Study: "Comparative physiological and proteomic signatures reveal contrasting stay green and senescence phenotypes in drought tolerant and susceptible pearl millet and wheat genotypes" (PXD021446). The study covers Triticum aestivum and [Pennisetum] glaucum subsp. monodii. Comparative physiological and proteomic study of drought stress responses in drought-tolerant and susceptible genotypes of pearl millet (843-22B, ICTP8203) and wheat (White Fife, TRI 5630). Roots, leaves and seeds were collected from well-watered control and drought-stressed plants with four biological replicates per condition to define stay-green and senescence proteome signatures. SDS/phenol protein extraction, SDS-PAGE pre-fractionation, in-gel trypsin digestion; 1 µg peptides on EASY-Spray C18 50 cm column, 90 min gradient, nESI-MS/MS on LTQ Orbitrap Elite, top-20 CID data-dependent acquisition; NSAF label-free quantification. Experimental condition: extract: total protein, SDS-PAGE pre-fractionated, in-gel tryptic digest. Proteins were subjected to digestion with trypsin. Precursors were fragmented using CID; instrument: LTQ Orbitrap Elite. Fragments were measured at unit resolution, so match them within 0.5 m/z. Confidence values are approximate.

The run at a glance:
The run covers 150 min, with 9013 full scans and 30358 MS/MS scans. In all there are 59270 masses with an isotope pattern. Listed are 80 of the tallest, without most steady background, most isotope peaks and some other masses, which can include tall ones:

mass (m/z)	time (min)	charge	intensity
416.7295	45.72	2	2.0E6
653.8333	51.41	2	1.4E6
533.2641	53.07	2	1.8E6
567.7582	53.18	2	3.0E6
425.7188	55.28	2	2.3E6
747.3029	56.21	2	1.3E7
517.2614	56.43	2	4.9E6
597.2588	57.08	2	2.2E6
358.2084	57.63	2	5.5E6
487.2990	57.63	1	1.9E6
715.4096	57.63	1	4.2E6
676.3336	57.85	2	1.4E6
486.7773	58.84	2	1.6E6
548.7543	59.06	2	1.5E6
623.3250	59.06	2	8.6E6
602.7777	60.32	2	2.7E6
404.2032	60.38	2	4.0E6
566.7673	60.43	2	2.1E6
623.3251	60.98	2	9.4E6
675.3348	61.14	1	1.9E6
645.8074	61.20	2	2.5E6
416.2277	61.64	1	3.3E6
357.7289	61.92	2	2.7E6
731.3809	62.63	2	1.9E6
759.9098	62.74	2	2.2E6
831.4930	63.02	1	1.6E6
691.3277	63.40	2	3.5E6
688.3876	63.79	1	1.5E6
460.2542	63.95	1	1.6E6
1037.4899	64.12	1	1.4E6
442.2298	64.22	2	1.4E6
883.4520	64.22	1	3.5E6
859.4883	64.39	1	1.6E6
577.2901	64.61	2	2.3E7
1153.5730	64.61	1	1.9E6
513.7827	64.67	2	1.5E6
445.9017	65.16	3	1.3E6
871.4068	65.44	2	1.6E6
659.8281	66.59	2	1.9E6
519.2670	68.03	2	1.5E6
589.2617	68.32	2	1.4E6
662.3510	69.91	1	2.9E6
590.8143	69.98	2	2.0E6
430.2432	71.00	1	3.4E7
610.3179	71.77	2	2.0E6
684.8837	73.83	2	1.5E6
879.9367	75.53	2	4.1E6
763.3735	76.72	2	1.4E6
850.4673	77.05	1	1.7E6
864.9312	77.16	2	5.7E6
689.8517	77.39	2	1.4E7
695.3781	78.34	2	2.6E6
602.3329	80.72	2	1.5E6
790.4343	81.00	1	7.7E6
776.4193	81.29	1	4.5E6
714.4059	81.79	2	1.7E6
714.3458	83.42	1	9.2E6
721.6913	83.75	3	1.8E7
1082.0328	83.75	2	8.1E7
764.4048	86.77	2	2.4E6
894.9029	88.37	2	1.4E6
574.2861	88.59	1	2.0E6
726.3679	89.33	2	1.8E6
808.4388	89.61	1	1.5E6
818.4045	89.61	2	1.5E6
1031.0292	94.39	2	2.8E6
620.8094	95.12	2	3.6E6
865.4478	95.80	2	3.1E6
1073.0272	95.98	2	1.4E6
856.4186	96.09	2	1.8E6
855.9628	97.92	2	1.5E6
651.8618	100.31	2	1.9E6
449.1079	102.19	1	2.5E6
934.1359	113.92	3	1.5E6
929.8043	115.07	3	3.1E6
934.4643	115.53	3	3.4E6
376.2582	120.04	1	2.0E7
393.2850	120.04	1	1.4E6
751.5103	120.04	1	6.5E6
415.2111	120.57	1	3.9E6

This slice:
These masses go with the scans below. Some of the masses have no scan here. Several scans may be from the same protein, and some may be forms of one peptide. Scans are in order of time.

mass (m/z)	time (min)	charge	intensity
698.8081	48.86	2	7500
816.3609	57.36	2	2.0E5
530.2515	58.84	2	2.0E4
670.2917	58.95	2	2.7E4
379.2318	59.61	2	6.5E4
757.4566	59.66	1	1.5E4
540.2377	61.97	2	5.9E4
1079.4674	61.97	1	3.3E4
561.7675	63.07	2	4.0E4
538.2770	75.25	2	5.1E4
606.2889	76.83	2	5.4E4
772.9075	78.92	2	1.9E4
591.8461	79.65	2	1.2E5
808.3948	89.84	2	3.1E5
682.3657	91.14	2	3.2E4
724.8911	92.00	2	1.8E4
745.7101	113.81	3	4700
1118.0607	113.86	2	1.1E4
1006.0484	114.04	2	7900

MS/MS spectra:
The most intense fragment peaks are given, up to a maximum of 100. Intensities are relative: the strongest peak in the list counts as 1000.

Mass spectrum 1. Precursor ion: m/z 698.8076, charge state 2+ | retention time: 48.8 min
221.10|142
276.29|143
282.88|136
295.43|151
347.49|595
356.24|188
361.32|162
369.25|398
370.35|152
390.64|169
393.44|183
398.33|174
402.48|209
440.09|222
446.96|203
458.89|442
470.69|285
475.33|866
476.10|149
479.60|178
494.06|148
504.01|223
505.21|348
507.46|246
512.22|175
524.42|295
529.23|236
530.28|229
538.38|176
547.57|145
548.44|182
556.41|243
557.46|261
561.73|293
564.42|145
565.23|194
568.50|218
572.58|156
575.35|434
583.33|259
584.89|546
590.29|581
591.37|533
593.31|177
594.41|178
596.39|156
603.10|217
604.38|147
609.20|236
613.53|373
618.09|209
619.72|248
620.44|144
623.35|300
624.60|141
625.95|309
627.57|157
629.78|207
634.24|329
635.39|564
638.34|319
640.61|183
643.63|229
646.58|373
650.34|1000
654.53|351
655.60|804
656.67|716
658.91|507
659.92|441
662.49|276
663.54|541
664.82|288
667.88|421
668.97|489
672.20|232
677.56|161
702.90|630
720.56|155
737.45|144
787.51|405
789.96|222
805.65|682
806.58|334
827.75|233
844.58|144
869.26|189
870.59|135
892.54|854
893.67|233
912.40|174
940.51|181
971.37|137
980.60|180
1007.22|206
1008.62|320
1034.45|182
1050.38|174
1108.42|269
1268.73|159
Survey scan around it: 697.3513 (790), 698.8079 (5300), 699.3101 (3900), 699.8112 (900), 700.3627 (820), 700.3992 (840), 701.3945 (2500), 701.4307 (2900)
Annotated peaks: 475.33 y4; 892.54 y8; 805.65 y7; 347.49 y3; 590.29 y5; 663.54 y12(2+); 505.21 b5; 806.58 y7 iso1; 893.67 y8 iso1; 446.96 y8(2+); 1050.38 b10; 677.56 y6; 1268.73 y11; 720.56 b7; 276.29 y2 or b3
Interpretation: AGFNDSQSDQATR [99%]
Source protein: Thioredoxin-like fold domain-containing protein (CAMPLR22A2D_LOCUS550, A0A9R1JE35, Triticum aestivum)

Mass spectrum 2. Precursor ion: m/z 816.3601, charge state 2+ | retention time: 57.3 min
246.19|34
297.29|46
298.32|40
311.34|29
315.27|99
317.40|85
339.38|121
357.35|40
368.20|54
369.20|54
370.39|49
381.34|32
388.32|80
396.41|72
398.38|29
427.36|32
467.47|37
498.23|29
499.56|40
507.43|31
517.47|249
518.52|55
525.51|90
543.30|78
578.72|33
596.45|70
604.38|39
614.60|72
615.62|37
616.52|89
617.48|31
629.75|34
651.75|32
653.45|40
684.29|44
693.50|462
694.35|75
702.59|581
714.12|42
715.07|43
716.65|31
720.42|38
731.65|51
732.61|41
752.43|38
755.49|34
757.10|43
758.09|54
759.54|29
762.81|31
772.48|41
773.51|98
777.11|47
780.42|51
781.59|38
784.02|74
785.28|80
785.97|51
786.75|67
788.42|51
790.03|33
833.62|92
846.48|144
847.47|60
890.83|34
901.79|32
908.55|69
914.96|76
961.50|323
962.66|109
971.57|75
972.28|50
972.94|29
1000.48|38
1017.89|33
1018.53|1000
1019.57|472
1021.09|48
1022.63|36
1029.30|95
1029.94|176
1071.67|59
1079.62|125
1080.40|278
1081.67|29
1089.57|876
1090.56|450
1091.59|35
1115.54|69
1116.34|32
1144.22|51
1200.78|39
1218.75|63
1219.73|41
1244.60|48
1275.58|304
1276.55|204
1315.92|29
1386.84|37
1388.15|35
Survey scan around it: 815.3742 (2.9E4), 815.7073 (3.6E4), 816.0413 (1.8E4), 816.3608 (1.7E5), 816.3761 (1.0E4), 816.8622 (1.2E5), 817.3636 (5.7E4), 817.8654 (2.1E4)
Annotated peaks: 1018.53 y10; 1089.57 y11; 702.59 y14(2+); 1019.57 y10 iso1; 693.50 y14-H2O(2+); 1090.56 y11 iso1; 961.50 y9; 1275.58 y13; 517.47 y5; 1276.55 y13 iso1; 846.48 y8; 339.38 b3-H2O; 962.66 y9 iso1; 616.52 y6; 317.40 y3; 388.32 y4; 543.30 b5; 1115.54 b11; 847.47 y8 iso1; 518.52 y5 iso1; 1244.60 b12; 357.35 b3; 653.45 b7-H2O; 1000.48 y10-H2O; 246.19 y2; 617.48 y6 iso1
Interpretation: EVQGEAGDDDVEAAAR [99%]
Source protein: Phosphoinositide phospholipase C (LOC100682515, A0A3B5ZPA1, Triticum aestivum)

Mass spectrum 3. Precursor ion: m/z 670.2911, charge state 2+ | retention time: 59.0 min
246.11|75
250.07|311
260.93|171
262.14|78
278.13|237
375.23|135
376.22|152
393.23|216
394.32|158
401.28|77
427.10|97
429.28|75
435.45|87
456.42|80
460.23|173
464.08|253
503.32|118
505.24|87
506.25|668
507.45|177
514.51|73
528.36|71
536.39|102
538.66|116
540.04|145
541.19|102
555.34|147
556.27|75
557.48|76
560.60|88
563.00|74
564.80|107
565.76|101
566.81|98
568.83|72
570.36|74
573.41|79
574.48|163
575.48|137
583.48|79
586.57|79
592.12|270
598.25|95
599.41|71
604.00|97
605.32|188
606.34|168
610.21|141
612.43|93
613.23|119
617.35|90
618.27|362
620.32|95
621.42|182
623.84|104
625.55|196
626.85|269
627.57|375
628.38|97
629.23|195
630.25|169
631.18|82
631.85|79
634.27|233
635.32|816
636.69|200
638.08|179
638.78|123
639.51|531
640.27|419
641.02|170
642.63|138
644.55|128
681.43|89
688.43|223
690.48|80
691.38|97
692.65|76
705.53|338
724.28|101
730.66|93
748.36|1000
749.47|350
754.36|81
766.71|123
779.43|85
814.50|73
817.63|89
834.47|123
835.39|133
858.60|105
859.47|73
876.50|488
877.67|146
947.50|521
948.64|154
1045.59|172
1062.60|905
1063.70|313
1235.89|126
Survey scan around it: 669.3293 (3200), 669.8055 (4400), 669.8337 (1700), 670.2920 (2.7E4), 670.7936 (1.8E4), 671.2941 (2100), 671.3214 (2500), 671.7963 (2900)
Annotated peaks: 748.36 y6; 1062.60 y9; 635.32 y5; 506.25 y4; 947.50 y8; 876.50 y7; 618.27 y5-NH3; 749.47 y6 iso1; 1063.70 y9 iso1; 250.07 a2; 464.08 b4; 278.13 b2; 393.23 b3; 507.45 y4 iso1; 948.64 y8 iso1; 376.22 b3-NH3; 877.67 y7 iso1; 375.23 b3-H2O; 834.47 b7; 617.35 y5-H2O
Interpretation: NYDAQLEDESR [99%]
Source protein: Protein kinase domain-containing protein (CFC21_025895, A0A9R1JBP1, Triticum aestivum)

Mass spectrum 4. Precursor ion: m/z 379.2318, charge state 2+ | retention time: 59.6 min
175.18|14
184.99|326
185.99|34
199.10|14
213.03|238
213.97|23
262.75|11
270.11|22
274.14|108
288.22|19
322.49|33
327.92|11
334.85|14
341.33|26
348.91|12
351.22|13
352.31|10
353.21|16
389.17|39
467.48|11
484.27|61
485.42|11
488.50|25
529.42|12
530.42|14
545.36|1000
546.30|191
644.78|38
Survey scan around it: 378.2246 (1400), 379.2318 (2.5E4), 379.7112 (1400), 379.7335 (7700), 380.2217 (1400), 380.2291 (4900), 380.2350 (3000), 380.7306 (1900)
Annotated peaks: 545.36 y5; 184.99 a2; 213.03 b2; 546.30 y5 iso1; 274.14 y2; 484.27 b5; 389.17 y3; 341.33 a4; 488.50 y4; 270.11 b3; 485.42 b5 iso1
Interpretation: LVGVDVR [99%]
Source protein: phosphopyruvate hydratase (CFC21_065649, A0A9R1H4U6, Triticum aestivum)

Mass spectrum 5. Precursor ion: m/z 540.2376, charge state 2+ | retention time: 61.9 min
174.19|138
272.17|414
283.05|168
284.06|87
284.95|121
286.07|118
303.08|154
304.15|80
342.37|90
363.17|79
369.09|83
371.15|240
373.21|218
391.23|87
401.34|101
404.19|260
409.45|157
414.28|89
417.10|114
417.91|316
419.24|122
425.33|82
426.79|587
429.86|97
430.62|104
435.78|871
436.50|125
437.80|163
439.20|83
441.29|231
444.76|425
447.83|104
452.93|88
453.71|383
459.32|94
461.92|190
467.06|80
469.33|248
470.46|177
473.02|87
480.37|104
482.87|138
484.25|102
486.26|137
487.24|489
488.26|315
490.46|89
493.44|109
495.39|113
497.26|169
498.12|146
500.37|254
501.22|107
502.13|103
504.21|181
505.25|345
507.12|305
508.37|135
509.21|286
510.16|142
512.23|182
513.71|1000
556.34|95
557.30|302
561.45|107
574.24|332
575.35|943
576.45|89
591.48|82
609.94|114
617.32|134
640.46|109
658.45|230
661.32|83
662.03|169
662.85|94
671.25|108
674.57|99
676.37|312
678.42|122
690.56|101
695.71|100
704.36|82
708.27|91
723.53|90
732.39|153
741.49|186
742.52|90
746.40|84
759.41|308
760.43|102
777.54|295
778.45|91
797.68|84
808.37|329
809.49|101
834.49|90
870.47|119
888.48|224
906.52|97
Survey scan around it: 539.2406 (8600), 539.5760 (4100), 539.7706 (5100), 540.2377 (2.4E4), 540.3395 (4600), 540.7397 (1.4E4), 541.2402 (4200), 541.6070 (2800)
Annotated peaks: 575.35 y5; 487.24 b4-H2O; 272.17 y2; 453.71 y8(2+); 505.25 b4; 574.24 b5-H2O; 808.37 b7; 488.26 y4; 676.37 y6; 404.19 b3; 373.21 y3; 303.08 b2; 174.19 b1; 809.49 b7 iso1; 906.52 y8; 576.45 y5 iso1
Interpretation: [Acetyl]-METTSDTPR [99%]
Source protein: Glycosyltransferase (CFC21_027423, A0A9R1EMP3, Triticum aestivum)

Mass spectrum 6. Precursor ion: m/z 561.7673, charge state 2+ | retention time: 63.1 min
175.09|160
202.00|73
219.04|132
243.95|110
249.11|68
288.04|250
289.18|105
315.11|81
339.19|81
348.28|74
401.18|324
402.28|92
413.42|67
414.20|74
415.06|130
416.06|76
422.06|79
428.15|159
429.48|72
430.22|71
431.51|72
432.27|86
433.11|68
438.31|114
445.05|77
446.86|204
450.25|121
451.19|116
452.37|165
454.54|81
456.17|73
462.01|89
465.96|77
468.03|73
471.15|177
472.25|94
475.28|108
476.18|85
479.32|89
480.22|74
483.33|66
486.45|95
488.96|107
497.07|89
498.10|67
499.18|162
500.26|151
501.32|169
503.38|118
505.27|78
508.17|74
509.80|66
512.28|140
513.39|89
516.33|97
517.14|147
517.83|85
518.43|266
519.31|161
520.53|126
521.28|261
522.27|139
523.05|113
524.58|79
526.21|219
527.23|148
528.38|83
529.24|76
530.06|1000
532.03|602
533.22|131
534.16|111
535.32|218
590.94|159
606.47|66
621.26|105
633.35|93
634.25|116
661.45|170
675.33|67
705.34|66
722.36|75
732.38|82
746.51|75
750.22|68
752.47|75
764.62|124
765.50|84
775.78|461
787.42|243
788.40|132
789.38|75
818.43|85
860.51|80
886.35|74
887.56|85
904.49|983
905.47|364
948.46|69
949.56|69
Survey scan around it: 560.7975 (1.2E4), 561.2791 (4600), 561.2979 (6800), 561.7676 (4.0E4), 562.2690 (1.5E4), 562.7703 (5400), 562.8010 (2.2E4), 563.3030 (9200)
Annotated peaks: 904.49 y7; 532.03 y4; 905.47 y7 iso1; 401.18 y3; 288.04 y2; 661.45 y5; 175.09 y1; 219.04 b2; 533.22 y4 iso1; 402.28 y3 iso1; 462.01 b4; 445.05 b4-NH3; 722.36 b6; 886.35 y7-H2O; 948.46 b8
Interpretation: AM[Oxidation]ENEMLLR [99%]
Source protein: a variant or close relative of Sucrose synthase (CFC21_096588, A0A9R1LSS4, Triticum aestivum)

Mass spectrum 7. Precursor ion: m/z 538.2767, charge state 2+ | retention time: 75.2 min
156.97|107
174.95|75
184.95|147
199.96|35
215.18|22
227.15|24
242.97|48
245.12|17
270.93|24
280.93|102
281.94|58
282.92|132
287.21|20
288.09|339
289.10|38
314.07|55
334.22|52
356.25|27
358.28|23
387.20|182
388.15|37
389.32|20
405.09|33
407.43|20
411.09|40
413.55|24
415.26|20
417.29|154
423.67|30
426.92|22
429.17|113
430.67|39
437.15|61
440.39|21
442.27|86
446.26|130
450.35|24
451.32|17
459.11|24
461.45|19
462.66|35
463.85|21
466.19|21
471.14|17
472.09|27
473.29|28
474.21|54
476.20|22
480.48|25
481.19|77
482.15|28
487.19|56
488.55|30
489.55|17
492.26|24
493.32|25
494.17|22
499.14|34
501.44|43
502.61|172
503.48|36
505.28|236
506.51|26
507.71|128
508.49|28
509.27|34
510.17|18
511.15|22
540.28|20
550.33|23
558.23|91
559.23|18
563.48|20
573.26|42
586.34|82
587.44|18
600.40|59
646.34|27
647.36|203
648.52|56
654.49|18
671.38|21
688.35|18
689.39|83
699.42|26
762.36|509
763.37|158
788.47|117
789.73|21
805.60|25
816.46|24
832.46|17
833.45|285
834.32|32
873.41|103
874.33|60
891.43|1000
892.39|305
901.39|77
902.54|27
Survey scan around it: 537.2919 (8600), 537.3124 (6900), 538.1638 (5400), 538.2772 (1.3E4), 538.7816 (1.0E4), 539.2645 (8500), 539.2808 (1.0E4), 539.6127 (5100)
Annotated peaks: 891.43 y7; 762.36 y6; 288.09 y2; 892.39 y7 iso1; 647.36 y5; 387.20 y3; 763.37 y6 iso1; 446.26 y7(2+); 788.47 b7; 429.17 b4; 156.97 a2 or y1-H2O; 873.41 y7-H2O or a8; 558.23 b5; 689.39 b6; 901.39 b8; 648.52 y5 iso1; 314.07 b3; 411.09 b4-H2O; 388.15 y3 iso1; 902.54 b8 iso1; 540.28 b5-H2O; 559.23 b5 iso1
Interpretation: ALEDEMVLR [99%]
Source protein: a variant or close relative of Sucrose synthase (CFC21_096588, A0A9R1LSS4, Triticum aestivum)

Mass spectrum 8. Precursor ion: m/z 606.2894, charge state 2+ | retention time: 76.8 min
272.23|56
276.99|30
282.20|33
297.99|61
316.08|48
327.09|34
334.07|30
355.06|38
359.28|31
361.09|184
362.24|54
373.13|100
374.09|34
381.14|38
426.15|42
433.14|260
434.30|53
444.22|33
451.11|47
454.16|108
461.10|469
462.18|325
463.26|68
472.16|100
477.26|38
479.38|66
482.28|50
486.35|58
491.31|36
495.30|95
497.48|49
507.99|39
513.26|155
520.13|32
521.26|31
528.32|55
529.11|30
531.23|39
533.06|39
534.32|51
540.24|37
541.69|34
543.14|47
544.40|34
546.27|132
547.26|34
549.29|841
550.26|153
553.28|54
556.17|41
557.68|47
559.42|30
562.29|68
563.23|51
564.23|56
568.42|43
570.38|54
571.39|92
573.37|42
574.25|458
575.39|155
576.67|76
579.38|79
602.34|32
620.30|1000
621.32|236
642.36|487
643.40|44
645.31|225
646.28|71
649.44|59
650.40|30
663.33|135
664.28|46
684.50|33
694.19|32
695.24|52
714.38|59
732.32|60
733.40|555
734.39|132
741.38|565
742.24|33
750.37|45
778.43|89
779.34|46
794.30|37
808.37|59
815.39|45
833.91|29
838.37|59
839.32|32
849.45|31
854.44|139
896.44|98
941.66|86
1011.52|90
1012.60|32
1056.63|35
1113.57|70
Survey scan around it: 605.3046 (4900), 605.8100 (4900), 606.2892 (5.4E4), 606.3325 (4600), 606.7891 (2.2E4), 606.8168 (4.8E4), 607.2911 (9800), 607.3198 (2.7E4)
Annotated peaks: 620.30 y5; 549.29 y4; 733.40 y6; 461.10 b4-H2O; 574.25 b5-H2O; 621.32 y5 iso1; 645.31 b6-H2O; 361.09 y2; 575.39 b5-H2O iso1; 550.26 y4 iso1; 663.33 b6; 734.39 y6 iso1; 896.44 y7; 1011.52 y8; 646.28 b6-H2O iso1; 297.99 b3-H2O; 732.32 b7-H2O; 362.24 y2 iso1; 316.08 b3; 664.28 b6 iso1; 750.37 b7; 531.23 y4-H2O; 444.22 y3-H2O; 1012.60 y8 iso1; 602.34 y5-H2O
Interpretation: EADYLASTWR [99%]
Source protein: Glycosyltransferase (CFC21_027423, A0A9R1EMP3, Triticum aestivum)

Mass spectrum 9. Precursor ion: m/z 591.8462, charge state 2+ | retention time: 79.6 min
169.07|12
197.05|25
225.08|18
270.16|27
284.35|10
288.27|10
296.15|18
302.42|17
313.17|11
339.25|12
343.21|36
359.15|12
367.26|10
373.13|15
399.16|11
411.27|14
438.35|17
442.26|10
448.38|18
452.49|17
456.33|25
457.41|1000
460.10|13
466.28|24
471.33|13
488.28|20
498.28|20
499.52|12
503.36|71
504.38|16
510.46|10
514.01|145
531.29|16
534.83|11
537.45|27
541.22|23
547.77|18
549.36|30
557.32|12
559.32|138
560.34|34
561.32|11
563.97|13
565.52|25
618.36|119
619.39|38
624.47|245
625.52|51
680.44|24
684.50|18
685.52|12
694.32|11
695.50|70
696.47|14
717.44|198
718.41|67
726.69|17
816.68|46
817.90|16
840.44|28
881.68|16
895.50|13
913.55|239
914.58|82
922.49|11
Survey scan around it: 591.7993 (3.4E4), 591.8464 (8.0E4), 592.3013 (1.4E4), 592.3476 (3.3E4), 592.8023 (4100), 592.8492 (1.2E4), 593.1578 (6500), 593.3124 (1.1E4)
Annotated peaks: 457.41 y9(2+); 913.55 y9; 717.44 y7; 514.01 y10(2+); 618.36 y6; 914.58 y9 iso1; 503.36 y5; 718.41 y7 iso1; 619.39 y6 iso1; 537.45 a6; 565.52 b6; 680.44 b7; 466.28 b5; 504.38 y5 iso1
Interpretation: VGLPVVDGSALR [99%]
Source protein: Glycosyltransferase (CFC21_027423, A0A9R1EMP3, Triticum aestivum)

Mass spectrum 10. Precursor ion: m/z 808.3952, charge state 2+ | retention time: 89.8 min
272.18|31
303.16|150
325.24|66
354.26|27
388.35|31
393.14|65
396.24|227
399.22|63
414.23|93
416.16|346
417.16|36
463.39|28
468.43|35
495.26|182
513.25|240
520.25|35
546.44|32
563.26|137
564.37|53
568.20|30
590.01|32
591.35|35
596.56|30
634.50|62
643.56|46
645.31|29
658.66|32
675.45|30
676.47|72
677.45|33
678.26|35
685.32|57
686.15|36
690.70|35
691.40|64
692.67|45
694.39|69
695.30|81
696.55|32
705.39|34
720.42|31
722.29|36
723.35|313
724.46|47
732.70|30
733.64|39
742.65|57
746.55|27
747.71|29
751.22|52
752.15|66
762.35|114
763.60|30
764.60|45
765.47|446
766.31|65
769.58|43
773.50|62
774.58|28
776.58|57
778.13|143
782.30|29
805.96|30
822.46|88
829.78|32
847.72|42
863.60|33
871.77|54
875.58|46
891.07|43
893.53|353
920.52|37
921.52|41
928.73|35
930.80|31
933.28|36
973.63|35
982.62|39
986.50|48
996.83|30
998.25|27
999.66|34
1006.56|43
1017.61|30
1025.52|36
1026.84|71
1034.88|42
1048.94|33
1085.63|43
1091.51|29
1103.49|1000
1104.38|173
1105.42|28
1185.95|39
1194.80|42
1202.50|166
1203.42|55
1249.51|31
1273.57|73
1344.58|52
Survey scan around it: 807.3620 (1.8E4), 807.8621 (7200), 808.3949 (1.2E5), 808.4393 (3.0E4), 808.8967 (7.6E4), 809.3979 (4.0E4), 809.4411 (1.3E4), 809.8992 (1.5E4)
Annotated peaks: 1103.49 y11; 893.53 b10; 723.35 b8 or y7; 513.25 b6; 396.24 b5-H2O; 495.26 b6-H2O; 1104.38 y11 iso1; 1202.50 y12; 414.23 b5; 822.46 y8; 1273.57 y13; 325.24 b4-H2O; 1203.42 y12 iso1; 1344.58 y14; 875.58 b10-H2O; 705.39 b8-H2O; 272.18 b3
Interpretation: SLAAAVPLAVDGESSDN [99%]
Source protein: a variant or close relative of Sucrose synthase (CFC21_096588, A0A9R1LSS4, Triticum aestivum)

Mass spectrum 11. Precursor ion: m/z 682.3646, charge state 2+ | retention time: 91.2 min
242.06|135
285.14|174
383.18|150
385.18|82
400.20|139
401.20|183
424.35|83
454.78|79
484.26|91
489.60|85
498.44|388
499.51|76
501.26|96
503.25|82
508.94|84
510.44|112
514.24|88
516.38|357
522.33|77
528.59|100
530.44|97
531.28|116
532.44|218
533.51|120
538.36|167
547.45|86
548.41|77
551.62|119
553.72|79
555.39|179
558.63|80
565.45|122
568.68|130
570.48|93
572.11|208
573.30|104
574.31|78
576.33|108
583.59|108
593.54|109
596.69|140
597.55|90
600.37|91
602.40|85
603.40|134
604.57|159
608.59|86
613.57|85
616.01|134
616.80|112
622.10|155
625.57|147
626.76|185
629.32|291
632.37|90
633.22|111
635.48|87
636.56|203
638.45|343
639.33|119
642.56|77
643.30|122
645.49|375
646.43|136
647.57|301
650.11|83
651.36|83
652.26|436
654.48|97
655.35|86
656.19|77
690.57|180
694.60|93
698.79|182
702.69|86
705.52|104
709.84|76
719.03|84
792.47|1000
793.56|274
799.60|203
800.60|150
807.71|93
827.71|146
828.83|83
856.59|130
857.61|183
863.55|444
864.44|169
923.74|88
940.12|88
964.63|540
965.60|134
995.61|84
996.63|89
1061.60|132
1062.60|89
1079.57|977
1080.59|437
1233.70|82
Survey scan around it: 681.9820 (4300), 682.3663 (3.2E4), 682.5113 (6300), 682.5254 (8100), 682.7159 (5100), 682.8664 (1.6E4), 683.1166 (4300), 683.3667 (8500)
Annotated peaks: 792.47 y6; 1079.57 y9; 964.63 y8; 863.55 y7; 1080.59 y9 iso1; 645.49 y5; 516.38 y4; 793.56 y6 iso1; 401.20 y3; 555.39 b5-NH3; 285.14 b2; 864.44 y7 iso1; 383.18 b3-NH3 or y3-H2O; 400.20 b3; 646.43 y5 iso1; 965.60 y8 iso1; 501.26 b4; 484.26 b4-NH3
Interpretation: LK[Carbamyl]DTAFEDLLR [85%]
Source protein: a variant or close relative of Sucrose synthase (CFC21_096588, A0A9R1LSS4, Triticum aestivum)

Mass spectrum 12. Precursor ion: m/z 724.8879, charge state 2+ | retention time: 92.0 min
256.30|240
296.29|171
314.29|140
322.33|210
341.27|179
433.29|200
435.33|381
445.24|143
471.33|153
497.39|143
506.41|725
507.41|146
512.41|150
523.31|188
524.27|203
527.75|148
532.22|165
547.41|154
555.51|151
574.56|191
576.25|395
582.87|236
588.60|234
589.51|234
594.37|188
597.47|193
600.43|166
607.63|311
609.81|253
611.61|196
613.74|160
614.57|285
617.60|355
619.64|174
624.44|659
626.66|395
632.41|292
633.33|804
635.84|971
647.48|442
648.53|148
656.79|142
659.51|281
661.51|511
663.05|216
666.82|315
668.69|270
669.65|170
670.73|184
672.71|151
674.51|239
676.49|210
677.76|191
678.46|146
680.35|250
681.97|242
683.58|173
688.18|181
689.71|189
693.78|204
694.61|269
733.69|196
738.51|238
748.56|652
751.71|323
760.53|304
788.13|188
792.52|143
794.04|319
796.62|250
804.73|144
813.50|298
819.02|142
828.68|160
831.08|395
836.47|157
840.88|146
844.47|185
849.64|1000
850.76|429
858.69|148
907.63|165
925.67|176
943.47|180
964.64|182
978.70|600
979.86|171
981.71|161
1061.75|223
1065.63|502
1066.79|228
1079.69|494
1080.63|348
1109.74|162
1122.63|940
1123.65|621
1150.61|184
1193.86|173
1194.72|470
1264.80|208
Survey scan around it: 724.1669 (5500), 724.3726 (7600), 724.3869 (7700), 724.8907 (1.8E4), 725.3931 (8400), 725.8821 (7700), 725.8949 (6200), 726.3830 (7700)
Annotated peaks: 849.64 y7; 1122.63 y10; 506.41 y4; 748.56 y6; 1123.65 y10 iso1; 978.70 y8; 1065.63 y9; 850.76 y7 iso1; 435.33 y3; 668.69 y13(2+); 796.62 b9-H2O; 256.30 b3; 1066.79 y9 iso1; 322.33 y2; 1264.80 y12; 597.47 y11(2+); 1193.86 y11; 979.86 y8 iso1; 600.43 b7; 1109.74 b12-H2O; 471.33 b6; 507.41 y4 iso1
Interpretation: LAAAGSETLEALFR [99%]
Source protein: Glycosyltransferase (CFC21_027423, A0A9R1EMP3, Triticum aestivum)

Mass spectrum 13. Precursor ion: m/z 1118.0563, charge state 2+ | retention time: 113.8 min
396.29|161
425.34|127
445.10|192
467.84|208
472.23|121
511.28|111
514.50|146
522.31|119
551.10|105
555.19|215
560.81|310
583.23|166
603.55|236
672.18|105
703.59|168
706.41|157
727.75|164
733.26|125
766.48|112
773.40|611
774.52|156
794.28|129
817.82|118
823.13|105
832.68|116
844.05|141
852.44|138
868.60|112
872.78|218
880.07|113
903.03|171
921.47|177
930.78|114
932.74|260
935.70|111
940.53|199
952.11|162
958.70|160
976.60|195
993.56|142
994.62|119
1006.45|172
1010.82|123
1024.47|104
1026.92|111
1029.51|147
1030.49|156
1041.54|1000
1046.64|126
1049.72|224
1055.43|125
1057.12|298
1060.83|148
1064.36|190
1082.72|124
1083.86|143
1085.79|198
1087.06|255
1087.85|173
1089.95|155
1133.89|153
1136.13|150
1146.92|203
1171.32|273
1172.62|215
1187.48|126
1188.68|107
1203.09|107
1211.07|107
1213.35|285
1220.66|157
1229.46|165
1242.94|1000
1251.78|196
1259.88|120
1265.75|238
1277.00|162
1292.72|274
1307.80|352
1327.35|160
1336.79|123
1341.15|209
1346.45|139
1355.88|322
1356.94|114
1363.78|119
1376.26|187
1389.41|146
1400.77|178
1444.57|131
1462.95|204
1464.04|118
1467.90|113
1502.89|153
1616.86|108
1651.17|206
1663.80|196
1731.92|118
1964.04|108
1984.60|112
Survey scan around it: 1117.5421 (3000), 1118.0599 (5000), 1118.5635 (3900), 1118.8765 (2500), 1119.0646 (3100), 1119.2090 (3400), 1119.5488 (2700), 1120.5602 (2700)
Annotated peaks: 1242.94 y13; 773.40 y8; 1355.88 y14; 1292.72 b12; 603.55 y6; 872.78 y9; 1462.95 b14; 976.60 b9-NH3; 774.52 y8 iso1; 1502.89 b15-NH3 or y15; 514.50 y5-H2O; 993.56 b9; 852.44 a8; 1046.64 b10-H2O; 733.26 b7; 1363.78 b13; 1731.92 y17; 1464.04 b14 iso1; 1356.94 y14 iso1
Interpretation: SGETEDNFIADLAVGLASGQIK [99%]
Source protein: phosphopyruvate hydratase (CFC21_065649, A0A9R1H4U6, Triticum aestivum)

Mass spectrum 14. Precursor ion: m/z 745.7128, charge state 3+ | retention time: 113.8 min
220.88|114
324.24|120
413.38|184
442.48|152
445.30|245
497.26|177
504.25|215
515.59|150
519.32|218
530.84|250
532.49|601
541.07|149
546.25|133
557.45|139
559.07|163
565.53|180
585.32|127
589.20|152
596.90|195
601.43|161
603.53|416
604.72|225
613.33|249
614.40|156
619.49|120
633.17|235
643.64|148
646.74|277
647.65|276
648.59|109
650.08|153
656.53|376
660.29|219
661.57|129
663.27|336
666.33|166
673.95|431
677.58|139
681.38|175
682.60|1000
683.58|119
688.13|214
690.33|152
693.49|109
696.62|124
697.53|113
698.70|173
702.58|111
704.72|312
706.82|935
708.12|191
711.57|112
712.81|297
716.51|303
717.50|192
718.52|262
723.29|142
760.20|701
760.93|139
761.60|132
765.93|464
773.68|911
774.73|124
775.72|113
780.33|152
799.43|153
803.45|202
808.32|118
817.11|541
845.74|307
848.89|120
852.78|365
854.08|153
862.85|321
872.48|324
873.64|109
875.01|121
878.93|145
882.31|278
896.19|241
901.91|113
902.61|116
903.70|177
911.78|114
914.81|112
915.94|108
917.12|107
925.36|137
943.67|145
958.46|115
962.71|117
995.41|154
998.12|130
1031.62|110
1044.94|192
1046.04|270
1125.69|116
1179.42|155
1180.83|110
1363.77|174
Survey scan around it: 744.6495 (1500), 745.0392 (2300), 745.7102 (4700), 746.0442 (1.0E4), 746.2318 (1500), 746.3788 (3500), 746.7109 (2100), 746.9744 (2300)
The same neutral mass as scan 13, in a different charge state and at about the same time. The peaks in common include that scan's b13, y6, y8 and y9.
Annotated peaks: 682.60 b13(2+); 773.68 y8; 760.20 b15(2+); 532.49 y5; 817.11 b16(2+); 603.53 y6; 852.78 b17(2+); 872.48 y9; 716.51 y7; 445.30 y4; 896.19 b18(2+); 504.25 b5; 1363.77 b13; 601.43 b6-H2O; 943.67 y10; 774.73 y8 iso1; 619.49 b6; 873.64 y9 iso1
Interpretation: SGETEDNFIADLAVGLASGQIK [99%]
Source protein: phosphopyruvate hydratase (CFC21_065649, A0A9R1H4U6, Triticum aestivum)

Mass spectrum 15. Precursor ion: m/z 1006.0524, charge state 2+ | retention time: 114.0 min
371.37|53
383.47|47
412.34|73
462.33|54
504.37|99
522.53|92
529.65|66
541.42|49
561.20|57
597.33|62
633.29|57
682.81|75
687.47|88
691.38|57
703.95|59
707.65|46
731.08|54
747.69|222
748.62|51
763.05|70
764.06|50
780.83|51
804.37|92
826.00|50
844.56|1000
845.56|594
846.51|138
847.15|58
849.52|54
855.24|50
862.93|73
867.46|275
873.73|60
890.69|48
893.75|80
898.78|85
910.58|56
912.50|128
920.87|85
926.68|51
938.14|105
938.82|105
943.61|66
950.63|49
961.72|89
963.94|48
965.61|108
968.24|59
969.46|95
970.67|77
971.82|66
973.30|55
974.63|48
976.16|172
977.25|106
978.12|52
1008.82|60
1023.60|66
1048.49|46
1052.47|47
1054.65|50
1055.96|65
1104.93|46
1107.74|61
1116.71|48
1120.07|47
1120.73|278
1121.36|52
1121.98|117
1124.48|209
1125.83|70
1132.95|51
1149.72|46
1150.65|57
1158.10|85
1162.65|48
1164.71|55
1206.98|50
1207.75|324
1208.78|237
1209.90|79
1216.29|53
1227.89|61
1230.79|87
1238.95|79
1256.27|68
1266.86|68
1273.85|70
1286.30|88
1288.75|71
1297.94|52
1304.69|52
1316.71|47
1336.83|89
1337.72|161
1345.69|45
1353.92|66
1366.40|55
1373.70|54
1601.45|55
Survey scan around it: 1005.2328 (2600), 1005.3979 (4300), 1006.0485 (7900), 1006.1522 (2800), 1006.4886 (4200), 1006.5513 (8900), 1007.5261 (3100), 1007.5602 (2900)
Annotated peaks: 844.56 y7; 845.56 y7 iso1; 1207.75 y10; 1120.73 y9; 1208.78 y10 iso1; 747.69 y6; 804.37 b6; 1336.83 y11; 1150.65 b9-NH3; 748.62 y6 iso1
Interpretation: LFQDK[Carbamyl]ESLYPLLNFLK [20%]; [Carbamyl]-LFQDKESLYPLLNFLK [5%]
The peaks do not settle the modification site.
Source protein: Sucrose synthase (CFC21_096588, A0A9R1LSS4, Triticum aestivum), if the peptide is right

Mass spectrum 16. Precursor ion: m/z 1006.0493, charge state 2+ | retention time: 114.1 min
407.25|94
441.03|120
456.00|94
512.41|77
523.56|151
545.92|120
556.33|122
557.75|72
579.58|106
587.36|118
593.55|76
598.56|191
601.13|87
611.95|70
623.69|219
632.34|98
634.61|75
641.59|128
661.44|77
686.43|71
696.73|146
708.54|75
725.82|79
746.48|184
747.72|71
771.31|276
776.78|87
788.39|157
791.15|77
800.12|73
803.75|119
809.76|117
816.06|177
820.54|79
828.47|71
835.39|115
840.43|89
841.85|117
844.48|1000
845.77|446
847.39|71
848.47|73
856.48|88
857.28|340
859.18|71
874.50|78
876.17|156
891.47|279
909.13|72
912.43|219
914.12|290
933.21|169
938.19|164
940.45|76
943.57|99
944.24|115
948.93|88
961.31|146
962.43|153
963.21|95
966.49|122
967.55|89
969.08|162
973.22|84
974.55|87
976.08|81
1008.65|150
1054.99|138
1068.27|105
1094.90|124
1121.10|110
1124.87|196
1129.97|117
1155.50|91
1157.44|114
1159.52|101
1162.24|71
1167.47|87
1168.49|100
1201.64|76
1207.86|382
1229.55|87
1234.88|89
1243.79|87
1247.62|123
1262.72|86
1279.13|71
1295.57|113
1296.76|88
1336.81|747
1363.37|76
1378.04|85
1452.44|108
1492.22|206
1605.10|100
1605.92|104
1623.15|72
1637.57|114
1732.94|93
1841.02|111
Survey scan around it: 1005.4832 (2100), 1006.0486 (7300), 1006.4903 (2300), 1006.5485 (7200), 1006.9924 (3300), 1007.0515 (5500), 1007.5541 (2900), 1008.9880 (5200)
Annotated peaks: 844.48 y7; 1336.81 y11; 1207.86 y10; 891.47 b7; 876.17 y14(2+); 1247.62 b10-NH3; 407.25 y3; 1732.94 y14-H2O; 1167.47 b9; 874.50 b7-NH3; 634.61 y5; 1623.15 y13
Interpretation: LFQDK[Carbamyl]ESLYPLLNFLK [70%]; [Carbamyl]-LFQDKESLYPLLNFLK [10%]
The peaks do not settle the modification site.
Source protein: Sucrose synthase (CFC21_096588, A0A9R1LSS4, Triticum aestivum), if the peptide is right

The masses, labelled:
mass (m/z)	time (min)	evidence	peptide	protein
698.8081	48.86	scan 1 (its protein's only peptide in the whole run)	AGFNDSQSDQATR	Thioredoxin-like fold domain-containing protein (A0A9R1JE35) (rests on one peptide)
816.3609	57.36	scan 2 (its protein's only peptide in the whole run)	EVQGEAGDDDVEAAAR	Phosphoinositide phospholipase C (A0A3B5ZPA1) (rests on one peptide)
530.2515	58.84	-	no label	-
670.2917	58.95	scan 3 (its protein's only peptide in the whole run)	NYDAQLEDESR	Protein kinase domain-containing protein (A0A9R1JBP1) (rests on one peptide)
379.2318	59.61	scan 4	LVGVDVR	phosphopyruvate hydratase (A0A9R1H4U6)
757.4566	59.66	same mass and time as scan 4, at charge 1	LVGVDVR	phosphopyruvate hydratase (A0A9R1H4U6)
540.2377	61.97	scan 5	[Acetyl]-METTSDTPR	Glycosyltransferase (A0A9R1EMP3)
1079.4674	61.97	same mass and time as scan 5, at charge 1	[Acetyl]-METTSDTPR	Glycosyltransferase (A0A9R1EMP3)
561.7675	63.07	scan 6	AM[Oxidation]ENEMLLR	a variant or close relative of Sucrose synthase (A0A9R1LSS4)
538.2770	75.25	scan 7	ALEDEMVLR	a variant or close relative of Sucrose synthase (A0A9R1LSS4)
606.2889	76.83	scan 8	EADYLASTWR	Glycosyltransferase (A0A9R1EMP3)
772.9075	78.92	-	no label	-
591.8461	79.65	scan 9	VGLPVVDGSALR	Glycosyltransferase (A0A9R1EMP3)
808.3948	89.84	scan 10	SLAAAVPLAVDGESSDN	a variant or close relative of Sucrose synthase (A0A9R1LSS4)
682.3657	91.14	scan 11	LK[Carbamyl]DTAFEDLLR	a variant or close relative of Sucrose synthase (A0A9R1LSS4)
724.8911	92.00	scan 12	LAAAGSETLEALFR	Glycosyltransferase (A0A9R1EMP3)
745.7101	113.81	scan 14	SGETEDNFIADLAVGLASGQIK	phosphopyruvate hydratase (A0A9R1H4U6)
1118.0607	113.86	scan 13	SGETEDNFIADLAVGLASGQIK	phosphopyruvate hydratase (A0A9R1H4U6)
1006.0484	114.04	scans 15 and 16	LFQDK[Carbamyl]ESLYPLLNFLK (uncertain)	Sucrose synthase (A0A9R1LSS4), if the peptide is right

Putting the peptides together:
- Scans 4, 13 and 14: 2 peptides of phosphopyruvate hydratase (CFC21_065649, A0A9R1H4U6, Triticum aestivum). These scans cover residues 123-129 and 419-440 of its 476 residues.
- Scans 5, 8, 9 and 12: 4 peptides of Glycosyltransferase (CFC21_027423, A0A9R1EMP3, Triticum aestivum). These scans cover residues 1-9, 99-112, 166-177 and 231-240 of its 472 residues.
- Scans 6, 7, 10 and 11: 4 peptides of Sucrose synthase (CFC21_096588, A0A9R1LSS4, Triticum aestivum) or of its close relatives. Scans 15 and 16 may belong here too.